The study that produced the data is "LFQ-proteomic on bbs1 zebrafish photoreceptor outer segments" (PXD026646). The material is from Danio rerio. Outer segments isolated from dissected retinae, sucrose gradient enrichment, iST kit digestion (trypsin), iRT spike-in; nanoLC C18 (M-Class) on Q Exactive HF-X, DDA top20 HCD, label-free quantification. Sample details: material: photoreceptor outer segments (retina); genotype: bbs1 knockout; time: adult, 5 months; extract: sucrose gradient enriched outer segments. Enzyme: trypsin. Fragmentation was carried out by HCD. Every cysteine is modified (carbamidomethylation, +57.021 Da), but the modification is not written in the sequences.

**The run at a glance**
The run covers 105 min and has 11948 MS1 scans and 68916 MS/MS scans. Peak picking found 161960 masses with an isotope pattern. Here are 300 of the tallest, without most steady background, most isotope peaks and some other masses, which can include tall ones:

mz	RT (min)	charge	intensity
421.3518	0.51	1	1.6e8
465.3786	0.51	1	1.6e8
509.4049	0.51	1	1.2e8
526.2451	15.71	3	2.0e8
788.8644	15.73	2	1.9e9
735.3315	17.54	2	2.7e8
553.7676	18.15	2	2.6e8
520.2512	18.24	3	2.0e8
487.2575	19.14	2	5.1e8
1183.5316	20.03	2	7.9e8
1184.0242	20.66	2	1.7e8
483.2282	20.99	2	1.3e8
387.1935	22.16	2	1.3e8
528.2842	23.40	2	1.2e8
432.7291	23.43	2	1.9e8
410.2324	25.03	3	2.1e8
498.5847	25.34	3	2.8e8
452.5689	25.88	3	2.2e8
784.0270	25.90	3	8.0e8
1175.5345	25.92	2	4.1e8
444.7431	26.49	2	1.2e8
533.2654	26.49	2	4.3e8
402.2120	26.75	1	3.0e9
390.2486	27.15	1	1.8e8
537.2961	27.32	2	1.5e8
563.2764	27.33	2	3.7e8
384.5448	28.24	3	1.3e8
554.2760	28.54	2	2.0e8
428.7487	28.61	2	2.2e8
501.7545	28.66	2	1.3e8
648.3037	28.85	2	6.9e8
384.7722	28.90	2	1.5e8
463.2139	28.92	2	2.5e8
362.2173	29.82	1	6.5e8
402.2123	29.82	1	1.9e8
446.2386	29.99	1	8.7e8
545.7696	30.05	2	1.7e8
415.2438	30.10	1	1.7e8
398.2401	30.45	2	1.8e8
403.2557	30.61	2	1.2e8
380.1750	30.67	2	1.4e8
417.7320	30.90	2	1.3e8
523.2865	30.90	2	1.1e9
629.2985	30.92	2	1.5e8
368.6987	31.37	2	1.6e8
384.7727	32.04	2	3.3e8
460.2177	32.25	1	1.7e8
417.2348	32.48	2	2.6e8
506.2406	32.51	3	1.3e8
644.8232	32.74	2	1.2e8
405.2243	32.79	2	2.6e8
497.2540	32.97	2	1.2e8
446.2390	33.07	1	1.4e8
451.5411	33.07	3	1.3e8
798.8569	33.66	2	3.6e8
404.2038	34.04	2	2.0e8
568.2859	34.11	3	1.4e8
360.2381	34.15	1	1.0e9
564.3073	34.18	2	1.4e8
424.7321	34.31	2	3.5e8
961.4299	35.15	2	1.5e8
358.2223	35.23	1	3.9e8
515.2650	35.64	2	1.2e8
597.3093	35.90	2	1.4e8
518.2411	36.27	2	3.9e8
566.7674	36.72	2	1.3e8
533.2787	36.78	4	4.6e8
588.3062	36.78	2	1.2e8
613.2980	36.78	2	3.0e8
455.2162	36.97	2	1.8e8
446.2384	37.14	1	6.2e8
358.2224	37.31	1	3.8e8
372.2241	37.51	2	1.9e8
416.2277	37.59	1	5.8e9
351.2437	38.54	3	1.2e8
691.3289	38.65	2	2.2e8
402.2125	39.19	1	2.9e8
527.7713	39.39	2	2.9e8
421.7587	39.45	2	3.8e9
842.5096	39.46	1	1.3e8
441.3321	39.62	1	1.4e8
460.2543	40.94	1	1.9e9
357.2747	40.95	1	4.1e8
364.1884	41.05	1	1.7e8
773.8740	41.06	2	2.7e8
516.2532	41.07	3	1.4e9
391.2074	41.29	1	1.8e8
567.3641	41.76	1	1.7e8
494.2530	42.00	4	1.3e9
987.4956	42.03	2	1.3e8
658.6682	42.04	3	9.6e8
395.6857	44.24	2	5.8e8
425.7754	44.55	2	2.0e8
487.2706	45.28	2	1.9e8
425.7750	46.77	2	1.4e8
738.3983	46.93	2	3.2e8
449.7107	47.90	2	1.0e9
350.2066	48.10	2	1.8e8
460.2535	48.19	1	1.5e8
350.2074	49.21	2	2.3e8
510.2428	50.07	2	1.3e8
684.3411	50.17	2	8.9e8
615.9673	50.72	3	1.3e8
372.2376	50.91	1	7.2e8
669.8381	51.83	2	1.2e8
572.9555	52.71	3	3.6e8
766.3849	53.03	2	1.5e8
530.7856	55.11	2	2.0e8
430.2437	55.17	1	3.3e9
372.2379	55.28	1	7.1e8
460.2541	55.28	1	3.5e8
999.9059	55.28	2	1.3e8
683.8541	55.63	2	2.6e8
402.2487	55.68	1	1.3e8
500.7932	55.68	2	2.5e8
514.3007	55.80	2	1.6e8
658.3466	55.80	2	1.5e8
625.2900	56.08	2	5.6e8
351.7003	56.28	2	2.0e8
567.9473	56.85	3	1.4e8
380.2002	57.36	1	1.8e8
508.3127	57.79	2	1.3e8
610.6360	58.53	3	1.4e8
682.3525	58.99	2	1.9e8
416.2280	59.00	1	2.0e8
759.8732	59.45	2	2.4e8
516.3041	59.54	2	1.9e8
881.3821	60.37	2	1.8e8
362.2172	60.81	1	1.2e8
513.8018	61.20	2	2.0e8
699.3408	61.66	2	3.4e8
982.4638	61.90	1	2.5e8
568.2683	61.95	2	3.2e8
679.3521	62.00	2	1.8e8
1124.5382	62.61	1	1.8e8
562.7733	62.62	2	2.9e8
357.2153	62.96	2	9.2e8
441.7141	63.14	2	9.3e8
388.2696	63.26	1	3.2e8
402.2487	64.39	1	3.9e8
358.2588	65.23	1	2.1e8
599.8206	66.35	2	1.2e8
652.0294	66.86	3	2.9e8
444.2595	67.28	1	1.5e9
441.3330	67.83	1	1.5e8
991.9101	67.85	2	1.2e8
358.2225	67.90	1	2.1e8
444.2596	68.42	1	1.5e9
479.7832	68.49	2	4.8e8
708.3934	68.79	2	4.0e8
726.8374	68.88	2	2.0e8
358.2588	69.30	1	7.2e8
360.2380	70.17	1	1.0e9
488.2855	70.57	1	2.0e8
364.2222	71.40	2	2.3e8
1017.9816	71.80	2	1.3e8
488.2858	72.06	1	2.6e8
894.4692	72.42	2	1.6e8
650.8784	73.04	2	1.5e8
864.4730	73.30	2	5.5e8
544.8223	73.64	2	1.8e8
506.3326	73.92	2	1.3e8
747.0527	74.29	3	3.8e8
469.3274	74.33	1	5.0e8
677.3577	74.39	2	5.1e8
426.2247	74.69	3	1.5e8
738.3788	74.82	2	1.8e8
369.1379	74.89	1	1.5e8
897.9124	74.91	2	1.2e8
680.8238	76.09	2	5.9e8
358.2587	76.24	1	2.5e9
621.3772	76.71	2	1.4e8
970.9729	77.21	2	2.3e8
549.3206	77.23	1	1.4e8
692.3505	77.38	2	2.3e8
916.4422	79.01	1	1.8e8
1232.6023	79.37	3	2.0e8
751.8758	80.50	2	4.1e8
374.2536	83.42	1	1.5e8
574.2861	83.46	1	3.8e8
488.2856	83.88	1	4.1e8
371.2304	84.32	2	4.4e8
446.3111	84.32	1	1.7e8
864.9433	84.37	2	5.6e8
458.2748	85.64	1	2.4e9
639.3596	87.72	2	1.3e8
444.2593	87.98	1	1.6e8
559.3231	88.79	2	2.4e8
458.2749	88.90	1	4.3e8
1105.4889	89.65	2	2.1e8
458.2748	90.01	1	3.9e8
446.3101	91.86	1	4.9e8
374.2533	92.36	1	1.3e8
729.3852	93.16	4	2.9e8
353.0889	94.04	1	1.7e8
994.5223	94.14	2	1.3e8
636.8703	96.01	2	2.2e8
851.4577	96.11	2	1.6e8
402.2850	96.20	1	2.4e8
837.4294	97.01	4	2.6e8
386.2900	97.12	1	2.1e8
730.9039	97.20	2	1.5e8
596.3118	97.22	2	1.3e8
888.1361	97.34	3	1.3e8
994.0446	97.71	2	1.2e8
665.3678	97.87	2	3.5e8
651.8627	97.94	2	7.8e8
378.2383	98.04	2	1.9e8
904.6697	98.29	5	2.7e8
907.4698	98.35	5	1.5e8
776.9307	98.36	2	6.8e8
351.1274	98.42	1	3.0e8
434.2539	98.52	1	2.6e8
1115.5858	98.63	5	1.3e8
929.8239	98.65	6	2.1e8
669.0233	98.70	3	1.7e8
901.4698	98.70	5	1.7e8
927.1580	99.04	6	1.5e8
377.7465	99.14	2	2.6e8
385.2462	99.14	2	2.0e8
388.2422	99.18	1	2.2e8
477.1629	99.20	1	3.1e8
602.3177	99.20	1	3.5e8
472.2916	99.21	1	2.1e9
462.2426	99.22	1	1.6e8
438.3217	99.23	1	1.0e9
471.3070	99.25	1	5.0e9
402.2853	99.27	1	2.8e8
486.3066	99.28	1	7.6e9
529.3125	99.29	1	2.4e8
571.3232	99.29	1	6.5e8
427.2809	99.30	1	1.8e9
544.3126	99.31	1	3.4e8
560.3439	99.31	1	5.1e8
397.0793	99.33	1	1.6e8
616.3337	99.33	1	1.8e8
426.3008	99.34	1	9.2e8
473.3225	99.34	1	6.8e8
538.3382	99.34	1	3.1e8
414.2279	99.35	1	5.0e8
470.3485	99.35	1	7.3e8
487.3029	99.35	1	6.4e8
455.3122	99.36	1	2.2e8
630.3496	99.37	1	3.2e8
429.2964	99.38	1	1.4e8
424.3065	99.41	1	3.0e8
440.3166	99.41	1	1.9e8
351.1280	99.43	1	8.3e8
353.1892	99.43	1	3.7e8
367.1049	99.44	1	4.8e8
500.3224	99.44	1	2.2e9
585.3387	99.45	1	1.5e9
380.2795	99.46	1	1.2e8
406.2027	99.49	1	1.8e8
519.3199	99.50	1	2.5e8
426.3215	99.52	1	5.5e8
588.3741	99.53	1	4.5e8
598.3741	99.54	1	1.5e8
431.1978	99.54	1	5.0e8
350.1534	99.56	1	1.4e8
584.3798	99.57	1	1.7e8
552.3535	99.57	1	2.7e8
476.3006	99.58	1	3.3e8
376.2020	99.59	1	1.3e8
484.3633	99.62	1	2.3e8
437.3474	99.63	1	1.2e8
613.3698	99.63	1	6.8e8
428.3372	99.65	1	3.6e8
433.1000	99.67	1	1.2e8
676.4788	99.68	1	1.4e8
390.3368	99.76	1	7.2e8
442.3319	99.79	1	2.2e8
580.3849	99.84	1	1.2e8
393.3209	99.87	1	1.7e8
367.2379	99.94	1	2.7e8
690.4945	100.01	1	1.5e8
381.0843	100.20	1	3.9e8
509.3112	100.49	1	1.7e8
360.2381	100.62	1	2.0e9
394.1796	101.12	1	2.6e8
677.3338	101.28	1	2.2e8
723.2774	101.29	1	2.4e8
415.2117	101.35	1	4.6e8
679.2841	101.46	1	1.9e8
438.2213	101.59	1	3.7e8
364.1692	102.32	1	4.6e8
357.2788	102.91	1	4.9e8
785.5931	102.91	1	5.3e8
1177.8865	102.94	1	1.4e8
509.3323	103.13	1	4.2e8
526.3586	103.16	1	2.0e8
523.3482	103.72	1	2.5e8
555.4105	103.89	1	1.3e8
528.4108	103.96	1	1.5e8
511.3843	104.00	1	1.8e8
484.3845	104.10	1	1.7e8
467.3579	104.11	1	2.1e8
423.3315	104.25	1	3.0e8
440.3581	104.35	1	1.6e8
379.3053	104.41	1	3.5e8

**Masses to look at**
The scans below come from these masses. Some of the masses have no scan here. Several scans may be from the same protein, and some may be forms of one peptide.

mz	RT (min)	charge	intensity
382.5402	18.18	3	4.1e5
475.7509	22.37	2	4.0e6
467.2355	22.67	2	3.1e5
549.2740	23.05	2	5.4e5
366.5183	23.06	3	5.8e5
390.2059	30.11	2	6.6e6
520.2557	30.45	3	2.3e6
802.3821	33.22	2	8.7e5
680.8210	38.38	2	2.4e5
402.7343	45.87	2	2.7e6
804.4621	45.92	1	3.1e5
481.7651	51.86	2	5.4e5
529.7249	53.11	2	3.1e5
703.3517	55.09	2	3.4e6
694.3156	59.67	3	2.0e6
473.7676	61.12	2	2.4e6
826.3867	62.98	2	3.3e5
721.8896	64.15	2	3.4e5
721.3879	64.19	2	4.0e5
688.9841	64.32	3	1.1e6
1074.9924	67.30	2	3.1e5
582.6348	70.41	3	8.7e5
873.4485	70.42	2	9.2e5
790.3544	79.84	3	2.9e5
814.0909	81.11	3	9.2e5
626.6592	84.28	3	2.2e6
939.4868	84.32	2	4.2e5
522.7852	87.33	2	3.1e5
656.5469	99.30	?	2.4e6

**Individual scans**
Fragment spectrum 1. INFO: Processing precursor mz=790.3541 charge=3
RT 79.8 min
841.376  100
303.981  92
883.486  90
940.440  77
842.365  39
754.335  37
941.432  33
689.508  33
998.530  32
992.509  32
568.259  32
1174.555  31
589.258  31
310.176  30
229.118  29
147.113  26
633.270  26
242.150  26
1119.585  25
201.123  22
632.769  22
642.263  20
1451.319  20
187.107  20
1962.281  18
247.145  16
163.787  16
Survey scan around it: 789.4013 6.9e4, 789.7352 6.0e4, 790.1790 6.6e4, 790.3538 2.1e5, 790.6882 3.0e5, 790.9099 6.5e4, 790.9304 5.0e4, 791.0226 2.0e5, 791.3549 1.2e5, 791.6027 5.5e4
Putative IDs: {"QWQAHDLNSDSFVSWEEYK": "highly likely"}
Source protein: Calumenin-B (calub, F1R5E6)
Annotated peaks: 147.11 y1 | 310.18 y2 | 568.26 y4 | 754.34 y5 | 841.38 y6 | 940.44 y7 | 1174.56 y9 | 589.26 b10-H2O++ | 632.77 b11-H2O++ | 633.27 b11-NH3++ | 187.11 internal VS | 201.12 internal DL-CO | 229.12 internal DL | 247.15 internal FV

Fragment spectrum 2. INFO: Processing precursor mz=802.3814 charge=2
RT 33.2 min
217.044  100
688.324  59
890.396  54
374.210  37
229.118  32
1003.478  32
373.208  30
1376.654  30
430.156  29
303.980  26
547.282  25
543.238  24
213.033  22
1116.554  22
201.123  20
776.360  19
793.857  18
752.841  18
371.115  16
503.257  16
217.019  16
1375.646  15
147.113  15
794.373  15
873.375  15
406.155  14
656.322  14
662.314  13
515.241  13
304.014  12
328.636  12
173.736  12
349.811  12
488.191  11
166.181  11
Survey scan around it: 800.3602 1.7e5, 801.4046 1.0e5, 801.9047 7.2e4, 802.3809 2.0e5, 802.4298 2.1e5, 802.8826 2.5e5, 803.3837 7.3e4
Putative IDs: {"VEGSDLLNNDERDK": "almost certain"}
Source protein: Sodium/potassium-transporting ATPase subunit beta (atp1b3b, Q9DGI4)
Annotated peaks: 147.11 y1 | 547.28 y4 | 662.31 y5 | 776.36 y6 | 890.40 y7 | 1003.48 y8 | 1116.55 y9 | 1375.65 y12 | 688.32 y12++ | 752.84 y13++ | 229.12 b2 | 488.19 b5 | 873.38 y7-NH3 | 201.12 a2 | 793.86 p-NH3++

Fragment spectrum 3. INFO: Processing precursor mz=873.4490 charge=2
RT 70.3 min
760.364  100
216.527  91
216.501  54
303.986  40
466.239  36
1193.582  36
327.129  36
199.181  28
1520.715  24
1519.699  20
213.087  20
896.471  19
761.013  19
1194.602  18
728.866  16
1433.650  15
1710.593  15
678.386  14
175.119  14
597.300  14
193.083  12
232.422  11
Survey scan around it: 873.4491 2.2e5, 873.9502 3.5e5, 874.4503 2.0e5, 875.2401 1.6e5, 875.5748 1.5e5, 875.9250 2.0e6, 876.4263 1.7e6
Putative IDs: {"LIPDNPAEM(+15.99)ALVYQR": "highly likely"}
Source protein: Glutathione S-transferase rho (gstr, Q1L907)
Annotated peaks: 175.12 y1 | 466.24 y3 | 678.39 y5 | 896.47 y7 | 1193.58 y10 | 597.30 y10++ | 1519.70 y13 | 760.36 y13++ | 199.18 a2 | 213.09 internal PD | 327.13 internal PDN | 1520.72 y13 isotope

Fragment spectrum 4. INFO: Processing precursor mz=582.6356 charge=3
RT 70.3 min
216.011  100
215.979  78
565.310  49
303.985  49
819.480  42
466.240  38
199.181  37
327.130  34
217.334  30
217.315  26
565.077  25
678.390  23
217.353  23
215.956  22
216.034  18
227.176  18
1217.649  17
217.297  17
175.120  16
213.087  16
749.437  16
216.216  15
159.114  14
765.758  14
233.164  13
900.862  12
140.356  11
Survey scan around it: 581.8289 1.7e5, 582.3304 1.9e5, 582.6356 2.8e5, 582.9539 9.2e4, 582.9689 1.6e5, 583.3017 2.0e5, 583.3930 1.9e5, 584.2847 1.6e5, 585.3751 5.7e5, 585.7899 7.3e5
The same neutral mass as scan 3, at another charge and at about the same time. Shared peaks include that scan's y1, y3 and y5.
Putative IDs: {"LIPDNPAEM(+15.99)ALVYQR": "highly likely"}
Source protein: Glutathione S-transferase rho (gstr, Q1L907)
Annotated peaks: 175.12 y1 | 466.24 y3 | 565.31 y4 | 678.39 y5 | 749.44 y6 | 227.18 b2 | 199.18 a2 | 327.13 internal PDN

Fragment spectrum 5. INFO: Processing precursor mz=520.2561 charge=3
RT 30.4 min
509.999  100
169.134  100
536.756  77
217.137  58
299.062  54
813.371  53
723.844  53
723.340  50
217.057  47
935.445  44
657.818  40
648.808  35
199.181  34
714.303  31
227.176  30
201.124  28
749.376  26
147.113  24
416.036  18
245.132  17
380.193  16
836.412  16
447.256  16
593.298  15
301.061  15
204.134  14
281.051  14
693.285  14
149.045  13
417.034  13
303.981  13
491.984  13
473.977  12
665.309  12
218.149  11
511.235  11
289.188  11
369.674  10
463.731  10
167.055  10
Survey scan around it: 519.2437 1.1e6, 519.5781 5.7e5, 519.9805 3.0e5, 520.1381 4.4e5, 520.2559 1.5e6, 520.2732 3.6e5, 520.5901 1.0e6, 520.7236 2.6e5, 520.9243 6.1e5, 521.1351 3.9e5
Putative IDs: {"LMELHGEGGSTSAAAK": "almost certain"}
Source protein: Small ribosomal subunit protein eS1 (rps3a, Q6PBY1)
Annotated peaks: 147.11 y1 | 218.15 y2 | 289.19 y3 | 447.26 y5 | 749.38 y9 | 935.45 y11 | 536.76 y12++ | 593.30 y13++ | 657.82 y14++ | 723.34 y15++ | 245.13 b2 | 201.12 y2-NH3 | 648.81 y14-H2O++ | 217.14 a2 | 380.19 internal ELH | 511.24 internal MELH | 723.84 y15++ isotope

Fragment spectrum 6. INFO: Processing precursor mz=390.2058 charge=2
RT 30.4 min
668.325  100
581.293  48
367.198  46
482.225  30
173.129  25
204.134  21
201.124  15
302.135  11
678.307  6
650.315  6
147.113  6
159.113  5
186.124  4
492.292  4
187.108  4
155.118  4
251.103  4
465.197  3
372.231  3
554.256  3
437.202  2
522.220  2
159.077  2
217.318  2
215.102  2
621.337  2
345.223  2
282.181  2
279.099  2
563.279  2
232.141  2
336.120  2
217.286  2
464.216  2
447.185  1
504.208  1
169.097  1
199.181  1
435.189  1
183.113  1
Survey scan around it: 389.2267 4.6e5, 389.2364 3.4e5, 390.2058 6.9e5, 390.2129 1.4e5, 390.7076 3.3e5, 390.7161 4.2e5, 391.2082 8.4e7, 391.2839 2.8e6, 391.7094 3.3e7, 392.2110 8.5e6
Putative IDs: {"TGEFIGR": "highly likely"}
Source protein: Sodium/potassium-transporting ATPase subunit beta (atp1b3b, Q9DGI4)
Annotated peaks: 232.14 y2 | 345.22 y3 | 492.29 y4 | 621.34 y5 | 159.08 b2 | 435.19 b4

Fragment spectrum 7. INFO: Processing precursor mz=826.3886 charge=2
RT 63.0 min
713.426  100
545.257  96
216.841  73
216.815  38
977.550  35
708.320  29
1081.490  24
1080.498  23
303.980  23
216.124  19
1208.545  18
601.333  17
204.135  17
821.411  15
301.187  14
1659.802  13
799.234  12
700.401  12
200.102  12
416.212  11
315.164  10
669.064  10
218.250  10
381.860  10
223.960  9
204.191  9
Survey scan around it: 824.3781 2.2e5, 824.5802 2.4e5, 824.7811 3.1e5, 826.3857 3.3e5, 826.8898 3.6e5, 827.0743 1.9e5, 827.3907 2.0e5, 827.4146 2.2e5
Putative IDs: {"GDGTLQMQLYPDEGK": "highly likely"}
Source protein: Sodium/potassium-transporting ATPase subunit beta (atp1b3b, Q9DGI4)
Annotated peaks: 204.14 y2 | 545.26 y5 | 708.32 y6 | 821.41 y7 | 1080.50 y9 | 1208.55 y10 | 315.16 y3-H2O

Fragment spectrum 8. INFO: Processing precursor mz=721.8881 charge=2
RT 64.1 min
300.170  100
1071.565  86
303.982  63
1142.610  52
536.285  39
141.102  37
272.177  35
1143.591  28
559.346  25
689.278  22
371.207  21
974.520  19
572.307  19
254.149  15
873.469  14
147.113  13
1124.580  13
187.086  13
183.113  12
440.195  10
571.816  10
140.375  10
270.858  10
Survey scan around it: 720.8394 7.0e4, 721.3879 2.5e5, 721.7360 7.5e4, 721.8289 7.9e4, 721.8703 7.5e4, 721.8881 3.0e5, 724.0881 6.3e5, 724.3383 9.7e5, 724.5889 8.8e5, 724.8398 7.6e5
Putative IDs: {"LWAPTAENPTTLK via the M+1 peak": "almost certain"}
Source protein: DDB1 and CUL4-associated factor 8 (dcaf8, F1QF18)
Annotated peaks: 147.11 y1 | 559.35 y5 | 873.47 y8 | 974.52 y9 | 1071.57 y10 | 536.29 y10++ | 1142.61 y11 | 571.82 y11++ | 300.17 b2 | 371.21 b3 | 1124.58 y11-H2O | 272.18 a2

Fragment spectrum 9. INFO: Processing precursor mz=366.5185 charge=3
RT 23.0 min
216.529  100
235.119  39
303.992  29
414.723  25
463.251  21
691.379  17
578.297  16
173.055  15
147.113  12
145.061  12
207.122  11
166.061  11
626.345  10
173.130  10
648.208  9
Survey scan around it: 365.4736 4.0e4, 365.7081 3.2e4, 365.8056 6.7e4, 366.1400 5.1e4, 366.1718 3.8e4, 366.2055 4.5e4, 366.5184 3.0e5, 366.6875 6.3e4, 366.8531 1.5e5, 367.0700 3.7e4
Putative IDs: {"GDPHIACTVK": "almost certain"}
Source protein: Sodium/potassium-transporting ATPase subunit beta (atp1b3b, Q9DGI4)
Annotated peaks: 147.11 y1 | 578.30 y5 | 691.38 y6 | 414.72 y7++ | 463.25 y8++ | 173.06 b2 | 145.06 a2

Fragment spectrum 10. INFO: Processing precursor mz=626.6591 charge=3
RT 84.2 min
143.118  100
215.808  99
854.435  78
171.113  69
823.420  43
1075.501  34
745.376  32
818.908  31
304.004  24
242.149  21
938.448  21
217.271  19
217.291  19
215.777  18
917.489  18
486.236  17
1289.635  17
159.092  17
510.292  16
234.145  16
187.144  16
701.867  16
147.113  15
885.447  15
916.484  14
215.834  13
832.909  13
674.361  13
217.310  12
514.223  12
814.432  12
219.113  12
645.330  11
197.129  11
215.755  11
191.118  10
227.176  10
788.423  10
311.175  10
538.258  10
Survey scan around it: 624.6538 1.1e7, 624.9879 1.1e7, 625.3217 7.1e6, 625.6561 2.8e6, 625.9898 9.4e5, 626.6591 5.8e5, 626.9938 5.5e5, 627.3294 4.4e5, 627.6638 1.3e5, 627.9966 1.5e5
Putative IDs: {"AVAFSITLHDPSEYLSK": "almost certain"}
Source protein: Premelanosome protein b precursor (pmelb, Q1JQ71)
Annotated peaks: 147.11 y1 | 234.15 y2 | 510.29 y4 | 823.42 y7 | 938.45 y8 | 1075.50 y9 | 538.26 y9++ | 1289.64 y11 | 645.33 y11++ | 701.87 y12++ | 745.38 y13++ | 818.91 y14++ | 854.44 y15++ | 171.11 b2 | 242.15 b3 | 143.12 a2 | 191.12 internal AF-CO | 219.11 internal AF

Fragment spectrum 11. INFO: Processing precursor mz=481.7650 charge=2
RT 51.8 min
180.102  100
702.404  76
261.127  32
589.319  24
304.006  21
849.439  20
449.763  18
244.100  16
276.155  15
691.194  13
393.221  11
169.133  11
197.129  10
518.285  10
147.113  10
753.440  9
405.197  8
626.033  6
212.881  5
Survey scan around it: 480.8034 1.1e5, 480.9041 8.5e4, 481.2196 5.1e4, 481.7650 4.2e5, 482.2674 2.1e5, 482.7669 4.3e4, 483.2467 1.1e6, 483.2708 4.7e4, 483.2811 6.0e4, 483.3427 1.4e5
Putative IDs: {"LM(+15.99)IALEEK": "almost certain"}
Source protein: Glutathione S-transferase rho (gstr, Q1L907)
Annotated peaks: 147.11 y1 | 276.16 y2 | 405.20 y3 | 518.29 y4 | 589.32 y5 | 702.40 y6 | 849.44 y7 | 261.13 b2 | 197.13 b2-CH4SO | 449.76 p-CH4SO++

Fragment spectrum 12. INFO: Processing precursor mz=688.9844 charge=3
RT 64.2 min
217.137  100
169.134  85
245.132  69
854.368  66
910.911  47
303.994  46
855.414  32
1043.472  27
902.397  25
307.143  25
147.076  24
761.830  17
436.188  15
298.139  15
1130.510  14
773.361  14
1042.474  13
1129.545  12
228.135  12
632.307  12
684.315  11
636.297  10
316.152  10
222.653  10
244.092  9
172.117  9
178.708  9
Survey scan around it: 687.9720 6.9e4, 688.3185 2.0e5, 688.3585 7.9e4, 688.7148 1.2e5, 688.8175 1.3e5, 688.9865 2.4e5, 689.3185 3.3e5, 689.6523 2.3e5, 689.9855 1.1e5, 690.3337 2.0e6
Putative IDs: {"LMLGENDYNIEHTVECK": "almost certain"}
Source protein: Sodium/potassium-transporting ATPase subunit beta (atp1b3b, Q9DGI4)
Annotated peaks: 307.14 y2 | 436.19 y3 | 636.30 y5 | 902.40 y7 | 1129.55 y9 | 854.37 y14++ | 910.91 y15++ | 245.13 b2 | 773.36 b7 | 217.14 a2 | 228.14 internal NI | 244.09 internal EN

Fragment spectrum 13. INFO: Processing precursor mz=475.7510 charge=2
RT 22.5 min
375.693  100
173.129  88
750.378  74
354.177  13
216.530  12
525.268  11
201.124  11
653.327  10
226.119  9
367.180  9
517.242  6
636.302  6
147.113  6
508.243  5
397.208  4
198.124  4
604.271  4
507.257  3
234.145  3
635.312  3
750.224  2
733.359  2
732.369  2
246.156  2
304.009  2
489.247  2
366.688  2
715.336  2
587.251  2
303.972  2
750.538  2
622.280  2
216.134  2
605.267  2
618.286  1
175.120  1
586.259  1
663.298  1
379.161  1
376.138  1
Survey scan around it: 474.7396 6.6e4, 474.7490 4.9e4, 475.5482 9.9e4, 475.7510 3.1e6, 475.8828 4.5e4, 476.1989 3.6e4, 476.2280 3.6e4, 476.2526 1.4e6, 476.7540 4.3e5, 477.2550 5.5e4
Putative IDs: {"SIPQQYSK": "almost certain"}
Source protein: Sodium/potassium-transporting ATPase subunit beta (atp1b3b, Q9DGI4)
Annotated peaks: 147.11 y1 | 234.15 y2 | 397.21 y3 | 525.27 y4 | 653.33 y5 | 750.38 y6 | 375.69 y6++ | 201.12 b2 | 216.13 y2-H2O | 507.26 y4-H2O | 508.24 y4-NH3 | 635.31 y5-H2O | 636.30 y5-NH3 | 732.37 y6-H2O | 733.36 y6-NH3 | 366.69 y6-H2O++ | 367.18 y6-NH3++ | 173.13 a2 | 198.12 internal PQ-CO | 226.12 internal PQ | 354.18 internal PQQ | 379.16 internal QYS | 517.24 internal PQQY | 604.27 internal PQQYS

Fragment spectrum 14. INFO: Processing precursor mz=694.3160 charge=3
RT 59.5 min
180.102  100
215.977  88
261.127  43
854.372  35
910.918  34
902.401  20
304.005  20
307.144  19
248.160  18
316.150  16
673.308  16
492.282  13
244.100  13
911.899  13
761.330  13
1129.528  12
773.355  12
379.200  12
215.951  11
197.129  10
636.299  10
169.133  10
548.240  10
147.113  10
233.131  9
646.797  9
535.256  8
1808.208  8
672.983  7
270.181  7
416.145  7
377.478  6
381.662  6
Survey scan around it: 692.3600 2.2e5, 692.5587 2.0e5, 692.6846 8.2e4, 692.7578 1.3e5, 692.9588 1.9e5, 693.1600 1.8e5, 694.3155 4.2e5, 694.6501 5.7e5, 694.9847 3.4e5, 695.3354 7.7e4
Relative to scan 12, the neutral mass is about 15.99 Da heavier. Shared peaks include that scan's y2, y5, y7, y9, y14++ and y15++. Moved by the same mass: scan 12's b2 to 261.13.
Putative IDs: {"LM(+15.99)LGENDYNIEHTVECK": "almost certain"}
Source protein: Sodium/potassium-transporting ATPase subunit beta (atp1b3b, Q9DGI4)
Annotated peaks: 147.11 y1 | 307.14 y2 | 535.26 y4 | 636.30 y5 | 773.36 y6 | 902.40 y7 | 1129.53 y9 | 646.80 y10++ | 761.33 y12++ | 854.37 y14++ | 910.92 y15++ | 261.13 b2 | 197.13 b2-CH4SO | 233.13 a2 | 672.98 p-CH4SO+++

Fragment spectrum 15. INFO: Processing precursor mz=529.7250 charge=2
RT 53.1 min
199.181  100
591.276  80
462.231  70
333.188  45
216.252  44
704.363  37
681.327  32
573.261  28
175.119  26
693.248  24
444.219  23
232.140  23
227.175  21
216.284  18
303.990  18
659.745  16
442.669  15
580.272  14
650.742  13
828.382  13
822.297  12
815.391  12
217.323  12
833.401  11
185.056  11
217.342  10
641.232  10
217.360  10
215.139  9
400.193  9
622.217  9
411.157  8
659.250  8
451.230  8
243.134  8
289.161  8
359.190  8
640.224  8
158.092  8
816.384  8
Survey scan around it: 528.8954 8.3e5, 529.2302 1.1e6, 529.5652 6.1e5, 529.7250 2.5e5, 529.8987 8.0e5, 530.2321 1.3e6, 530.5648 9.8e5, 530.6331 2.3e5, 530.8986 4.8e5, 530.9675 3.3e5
Putative IDs: {"DDFTEFER": "highly likely"}
Source protein: Eukaryotic translation initiation factor 3 subunit J-A (eif3ja, Q7SXU0)
Annotated peaks: 175.12 y1 | 451.23 y3 | 580.27 y4 | 681.33 y5 | 828.38 y6 | 158.09 y1-NH3

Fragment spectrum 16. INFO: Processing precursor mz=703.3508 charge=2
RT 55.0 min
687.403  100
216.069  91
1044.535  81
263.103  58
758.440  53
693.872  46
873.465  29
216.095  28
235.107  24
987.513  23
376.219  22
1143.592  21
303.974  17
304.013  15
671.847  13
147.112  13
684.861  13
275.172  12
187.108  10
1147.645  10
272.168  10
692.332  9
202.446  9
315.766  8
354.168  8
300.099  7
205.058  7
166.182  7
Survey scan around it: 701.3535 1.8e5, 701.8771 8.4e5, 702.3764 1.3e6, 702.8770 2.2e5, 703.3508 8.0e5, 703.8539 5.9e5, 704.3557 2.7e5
Putative IDs: {"FDVGNDAPTLTGAK": "almost certain"}
Source protein: Premelanosome protein b precursor (pmelb, Q1JQ71)
Annotated peaks: 147.11 y1 | 275.17 y3 | 376.22 y4 | 687.40 y7 | 758.44 y8 | 873.47 y9 | 987.51 y10 | 1044.54 y11 | 1143.59 y12 | 263.10 b2 | 235.11 a2

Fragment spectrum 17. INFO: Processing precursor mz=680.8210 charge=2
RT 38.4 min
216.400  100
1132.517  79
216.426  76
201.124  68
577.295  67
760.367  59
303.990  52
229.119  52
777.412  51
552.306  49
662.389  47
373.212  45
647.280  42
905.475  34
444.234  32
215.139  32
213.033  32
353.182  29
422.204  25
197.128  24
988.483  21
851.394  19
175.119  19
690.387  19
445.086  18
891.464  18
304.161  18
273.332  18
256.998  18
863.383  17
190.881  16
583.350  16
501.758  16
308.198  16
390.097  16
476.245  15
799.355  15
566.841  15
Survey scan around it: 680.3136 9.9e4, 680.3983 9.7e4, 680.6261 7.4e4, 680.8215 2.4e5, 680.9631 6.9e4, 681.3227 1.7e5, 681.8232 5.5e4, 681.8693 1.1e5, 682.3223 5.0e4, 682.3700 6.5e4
Compared with scan 2, this peptide measures about 243.12 Da lighter. Shared peaks include scan 2's b2. Shifted by that mass: that scan's y4 to 304.16 (y2 here), y7 to 647.28 (y5 here), y8 to 760.37 (y6 here), y12 to 1132.52 (y10 here).
Putative IDs: {"VEGSDLLNNDER": "almost certain"}
Source protein: Sodium/potassium-transporting ATPase subunit beta (atp1b3b, Q9DGI4)
Annotated peaks: 175.12 y1 | 304.16 y2 | 647.28 y5 | 760.37 y6 | 988.48 y8 | 1132.52 y10 | 229.12 b2 | 201.12 a2

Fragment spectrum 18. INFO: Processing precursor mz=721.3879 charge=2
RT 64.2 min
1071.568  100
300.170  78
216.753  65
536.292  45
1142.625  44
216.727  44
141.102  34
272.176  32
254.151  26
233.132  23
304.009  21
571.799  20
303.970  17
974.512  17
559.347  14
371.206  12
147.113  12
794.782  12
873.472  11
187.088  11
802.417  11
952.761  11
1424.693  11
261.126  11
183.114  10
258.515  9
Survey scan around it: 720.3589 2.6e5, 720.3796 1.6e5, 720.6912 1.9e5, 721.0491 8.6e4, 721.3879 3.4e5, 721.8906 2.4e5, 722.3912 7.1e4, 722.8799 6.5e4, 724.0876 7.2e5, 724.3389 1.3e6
Putative IDs: {"LWAPTAENPTTLK": "almost certain"}
Source protein: DDB1 and CUL4-associated factor 8 (dcaf8, F1QF18)
Annotated peaks: 147.11 y1 | 559.35 y5 | 802.42 y7 | 873.47 y8 | 974.51 y9 | 1071.57 y10 | 536.29 y10++ | 1142.63 y11 | 571.80 y11++ | 300.17 b2 | 371.21 b3 | 272.18 a2

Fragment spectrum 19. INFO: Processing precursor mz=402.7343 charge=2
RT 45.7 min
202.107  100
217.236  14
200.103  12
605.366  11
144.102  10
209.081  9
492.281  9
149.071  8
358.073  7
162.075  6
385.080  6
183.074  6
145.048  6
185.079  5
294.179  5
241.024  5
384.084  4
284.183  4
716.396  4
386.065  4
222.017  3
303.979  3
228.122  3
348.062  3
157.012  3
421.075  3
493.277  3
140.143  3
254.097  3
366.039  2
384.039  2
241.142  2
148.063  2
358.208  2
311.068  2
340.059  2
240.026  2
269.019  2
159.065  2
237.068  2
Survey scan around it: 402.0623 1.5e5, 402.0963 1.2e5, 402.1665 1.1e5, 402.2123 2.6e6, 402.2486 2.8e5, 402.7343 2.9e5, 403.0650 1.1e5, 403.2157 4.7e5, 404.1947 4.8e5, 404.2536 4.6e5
Putative IDs: {"AQLPTFK": "highly likely"}
Source protein: Glutathione S-transferase rho (gstr, Q1L907)
Annotated peaks: 294.18 y2 | 492.28 y4 | 605.37 y5 | 200.10 b2 | 716.40 y6-NH3 | 358.21 y6-H2O++ | 183.07 b2-NH3 | 493.28 b5-H2O

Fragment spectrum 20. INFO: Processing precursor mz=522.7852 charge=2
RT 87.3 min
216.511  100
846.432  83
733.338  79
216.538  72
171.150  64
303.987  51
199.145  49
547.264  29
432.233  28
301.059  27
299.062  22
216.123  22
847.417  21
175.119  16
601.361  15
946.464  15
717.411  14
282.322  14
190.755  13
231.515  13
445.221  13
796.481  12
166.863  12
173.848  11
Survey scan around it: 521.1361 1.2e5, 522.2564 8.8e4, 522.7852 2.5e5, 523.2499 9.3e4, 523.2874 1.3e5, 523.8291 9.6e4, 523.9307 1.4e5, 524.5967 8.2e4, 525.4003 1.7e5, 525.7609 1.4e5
Putative IDs: {"VVIWDWAR": "almost certain"}
Source protein: DDB1 and CUL4-associated factor 8 (dcaf8, F1QF18)
Annotated peaks: 175.12 y1 | 432.23 y3 | 547.26 y4 | 733.34 y5 | 846.43 y6 | 199.15 b2 | 171.15 a2

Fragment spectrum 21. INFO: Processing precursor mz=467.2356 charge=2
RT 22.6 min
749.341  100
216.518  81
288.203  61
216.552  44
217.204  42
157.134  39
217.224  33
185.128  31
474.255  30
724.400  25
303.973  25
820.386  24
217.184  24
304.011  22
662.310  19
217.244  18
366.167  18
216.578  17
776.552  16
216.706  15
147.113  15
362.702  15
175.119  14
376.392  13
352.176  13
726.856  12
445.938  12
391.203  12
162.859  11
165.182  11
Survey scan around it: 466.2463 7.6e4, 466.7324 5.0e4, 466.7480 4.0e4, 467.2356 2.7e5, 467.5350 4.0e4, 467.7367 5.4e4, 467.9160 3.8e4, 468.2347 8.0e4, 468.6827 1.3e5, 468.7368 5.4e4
Putative IDs: {"LASGSDDLR": "almost certain"}
Source protein: DDB1 and CUL4-associated factor 8 (dcaf8, F1QF18)
Annotated peaks: 175.12 y1 | 288.20 y2 | 662.31 y6 | 749.34 y7 | 820.39 y8 | 185.13 b2 | 366.17 y7-H2O++ | 157.13 a2

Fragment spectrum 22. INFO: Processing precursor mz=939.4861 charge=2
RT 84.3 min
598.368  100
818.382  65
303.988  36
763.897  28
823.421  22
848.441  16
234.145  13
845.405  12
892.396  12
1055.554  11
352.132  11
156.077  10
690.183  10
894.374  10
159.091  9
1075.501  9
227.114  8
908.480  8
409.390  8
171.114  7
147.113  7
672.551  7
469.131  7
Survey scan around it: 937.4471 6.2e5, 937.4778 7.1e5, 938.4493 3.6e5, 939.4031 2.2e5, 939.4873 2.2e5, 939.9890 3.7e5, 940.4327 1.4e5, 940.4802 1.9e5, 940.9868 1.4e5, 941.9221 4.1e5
The same neutral mass as scan 10, in a different charge state and at about the same time. Shared peaks include scan 10's b2, y1, y2, y7 and y9.
Putative IDs: {"AVAFSITLHDPSEYLSK": "highly likely"}
Source protein: Premelanosome protein b precursor (pmelb, Q1JQ71)
Annotated peaks: 147.11 y1 | 234.15 y2 | 823.42 y7 | 1075.50 y9 | 171.11 b2 | 1055.55 b10

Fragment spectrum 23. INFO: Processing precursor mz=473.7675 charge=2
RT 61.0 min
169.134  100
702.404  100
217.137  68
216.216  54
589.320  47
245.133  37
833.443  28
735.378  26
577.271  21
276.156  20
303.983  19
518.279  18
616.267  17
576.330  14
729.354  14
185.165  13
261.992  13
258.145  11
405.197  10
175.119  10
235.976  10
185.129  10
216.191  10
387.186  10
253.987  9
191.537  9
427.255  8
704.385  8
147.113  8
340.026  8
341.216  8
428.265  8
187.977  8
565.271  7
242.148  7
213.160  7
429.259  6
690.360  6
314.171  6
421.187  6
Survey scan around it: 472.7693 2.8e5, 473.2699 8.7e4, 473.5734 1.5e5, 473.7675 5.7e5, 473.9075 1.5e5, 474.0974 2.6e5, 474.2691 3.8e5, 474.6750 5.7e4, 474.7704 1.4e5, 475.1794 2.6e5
Against scan 11, the neutral mass is about 16.00 Da lighter. Recurring here: that scan's y1, y2, y3, y4, y5 and y6. Moved by the same mass: that scan's b2 to 245.13, y7 to 833.44.
Putative IDs: {"LMIALEEK": "almost certain"}
Source protein: Glutathione S-transferase rho (gstr, Q1L907)
Annotated peaks: 147.11 y1 | 276.16 y2 | 405.20 y3 | 518.28 y4 | 589.32 y5 | 702.40 y6 | 833.44 y7 | 245.13 b2 | 429.26 b4 | 258.15 y2-H2O | 387.19 y3-H2O | 217.14 a2 | 185.13 internal IA | 314.17 internal ALE | 427.26 internal IALE

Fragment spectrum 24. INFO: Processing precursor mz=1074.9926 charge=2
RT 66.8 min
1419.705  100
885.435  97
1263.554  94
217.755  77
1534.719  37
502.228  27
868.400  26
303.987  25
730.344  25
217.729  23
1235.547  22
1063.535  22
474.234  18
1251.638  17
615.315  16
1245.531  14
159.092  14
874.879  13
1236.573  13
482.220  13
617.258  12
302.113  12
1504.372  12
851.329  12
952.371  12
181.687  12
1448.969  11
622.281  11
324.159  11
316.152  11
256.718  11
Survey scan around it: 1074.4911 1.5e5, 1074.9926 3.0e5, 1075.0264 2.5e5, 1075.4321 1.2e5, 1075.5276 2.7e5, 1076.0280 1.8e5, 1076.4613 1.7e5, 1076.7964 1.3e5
Putative IDs: {"SDDFRDDTPTLPPESASALN via the M+1 peak": "about even"}
Source protein: Uncharacterized protein lbhl (lbhl, A0A8M1PS47), if the peptide is right
Annotated peaks: 885.44 y9 | 851.33 b7 | 952.37 b8 | 1263.55 b11 | 868.40 y9-NH3 | 1245.53 b11-H2O | 1235.55 a11

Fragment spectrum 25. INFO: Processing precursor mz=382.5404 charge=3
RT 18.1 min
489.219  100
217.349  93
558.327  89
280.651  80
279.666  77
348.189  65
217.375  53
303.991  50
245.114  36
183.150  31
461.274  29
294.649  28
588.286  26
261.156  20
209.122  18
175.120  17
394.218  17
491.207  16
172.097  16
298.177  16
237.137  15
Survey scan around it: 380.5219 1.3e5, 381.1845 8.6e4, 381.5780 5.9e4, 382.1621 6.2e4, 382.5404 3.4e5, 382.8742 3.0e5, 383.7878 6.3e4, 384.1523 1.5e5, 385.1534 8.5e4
Putative IDs: {"VHHDVPLSNK": "almost certain"}
Source protein: Calumenin-B (calub, F1R5E6)
Annotated peaks: 261.16 y2 | 348.19 y3 | 461.27 y4 | 558.33 y5 | 279.67 y5++ | 237.14 b2 | 489.22 b4 | 245.11 b4++ | 588.29 b5 | 294.65 b5++ | 298.18 internal PLS

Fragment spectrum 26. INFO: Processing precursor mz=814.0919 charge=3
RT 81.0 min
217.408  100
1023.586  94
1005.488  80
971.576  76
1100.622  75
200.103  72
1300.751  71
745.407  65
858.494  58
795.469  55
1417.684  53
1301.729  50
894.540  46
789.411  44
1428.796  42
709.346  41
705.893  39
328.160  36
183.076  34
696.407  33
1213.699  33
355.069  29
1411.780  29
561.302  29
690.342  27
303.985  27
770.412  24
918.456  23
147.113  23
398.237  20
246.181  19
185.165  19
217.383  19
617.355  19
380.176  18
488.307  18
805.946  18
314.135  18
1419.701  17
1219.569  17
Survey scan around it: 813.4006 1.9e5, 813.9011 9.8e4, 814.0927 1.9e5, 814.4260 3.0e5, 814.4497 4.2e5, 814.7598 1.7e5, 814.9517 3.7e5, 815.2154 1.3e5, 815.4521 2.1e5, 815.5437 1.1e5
Putative IDs: {"ERLPSIVVEPTDVSEVESGELR": "highly likely"}
Source protein: Uncharacterized protein lbhl (lbhl, A0A8M1PS47)
Annotated peaks: 561.30 y5 | 690.34 y6 | 789.41 y7 | 918.46 y8 | 1005.49 y9 | 1417.68 y13 | 709.35 y13++ | 696.41 b6 | 795.47 b7 | 398.24 b7++ | 894.54 b8 | 1023.59 b9 | 314.14 internal PTD
Apparently also in the isolation window: AQQSLELIQEEIVK, charge 2, m/z 814.45; its peaks: 147.11 y1 | 200.10 b2 | 246.18 y2 | 328.16 b3 | 488.31 y4 | 617.36 y5 | 745.41 y6 | 858.49 y7 | 971.58 y8 | 1100.62 y9 | 1213.70 y10 | 1428.80 y12

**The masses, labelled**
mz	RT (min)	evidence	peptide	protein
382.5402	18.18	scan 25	VHHDVPLSNK	calub
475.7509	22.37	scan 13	SIPQQYSK	atp1b3b
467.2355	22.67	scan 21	LASGSDDLR	dcaf8
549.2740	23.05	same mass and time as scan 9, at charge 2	GDPHIACTVK	atp1b3b
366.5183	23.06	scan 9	GDPHIACTVK	atp1b3b
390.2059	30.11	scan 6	TGEFIGR	atp1b3b
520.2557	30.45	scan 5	LMELHGEGGSTSAAAK	rps3a
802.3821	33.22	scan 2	VEGSDLLNNDERDK	atp1b3b
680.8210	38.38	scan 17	VEGSDLLNNDER	atp1b3b
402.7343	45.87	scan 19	AQLPTFK	gstr
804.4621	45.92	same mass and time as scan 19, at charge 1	AQLPTFK	gstr
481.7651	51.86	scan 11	LM(+15.99)IALEEK	gstr
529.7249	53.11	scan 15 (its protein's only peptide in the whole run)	DDFTEFER	eif3ja (rests on one peptide)
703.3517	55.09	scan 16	FDVGNDAPTLTGAK	pmelb
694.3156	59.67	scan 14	LM(+15.99)LGENDYNIEHTVECK	atp1b3b
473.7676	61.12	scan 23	LMIALEEK	gstr
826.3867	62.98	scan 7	GDGTLQMQLYPDEGK	atp1b3b
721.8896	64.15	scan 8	LWAPTAENPTTLK via the M+1 peak	dcaf8
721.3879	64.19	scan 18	LWAPTAENPTTLK	dcaf8
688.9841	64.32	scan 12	LMLGENDYNIEHTVECK	atp1b3b
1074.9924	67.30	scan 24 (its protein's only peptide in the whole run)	SDDFRDDTPTLPPESASALN via the M+1 peak (uncertain)	lbhl, if the peptide is right (rests on one peptide)
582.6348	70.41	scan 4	LIPDNPAEM(+15.99)ALVYQR	gstr
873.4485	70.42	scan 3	LIPDNPAEM(+15.99)ALVYQR	gstr
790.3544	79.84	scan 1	QWQAHDLNSDSFVSWEEYK	calub
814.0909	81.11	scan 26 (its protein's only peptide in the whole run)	ERLPSIVVEPTDVSEVESGELR	lbhl (rests on one peptide)
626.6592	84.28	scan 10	AVAFSITLHDPSEYLSK	pmelb
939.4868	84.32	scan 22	AVAFSITLHDPSEYLSK	pmelb
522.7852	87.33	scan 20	VVIWDWAR	dcaf8
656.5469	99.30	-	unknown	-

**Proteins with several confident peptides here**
- Scans 1 and 25: 2 peptides of Calumenin-B (calub, F1R5E6). These scans cover residues 28-37 and 112-130 of its 315 residues.
- Scans 2, 6, 7, 9, 12, 13, 14 and 17: 7 peptides of Sodium/potassium-transporting ATPase subunit beta (atp1b3b, Q9DGI4). These scans cover residues 24-30, 94-101, 182-206 and 232-262 of its 275 residues.
- Scans 3, 4, 11, 19 and 23: 3 peptides of Glutathione S-transferase rho (gstr, Q1L907). These scans cover residues 19-26, 55-61 and 88-102 of its 226 residues.
- Scans 8, 18, 20 and 21: 3 peptides of DDB1 and CUL4-associated factor 8 (dcaf8, F1QF18). These scans cover residues 220-236 and 516-528 of its 607 residues.
- Scans 10, 16 and 22: 2 peptides of Premelanosome protein b precursor (pmelb, Q1JQ71). These scans cover residues 62-75 and 230-246 of its 616 residues.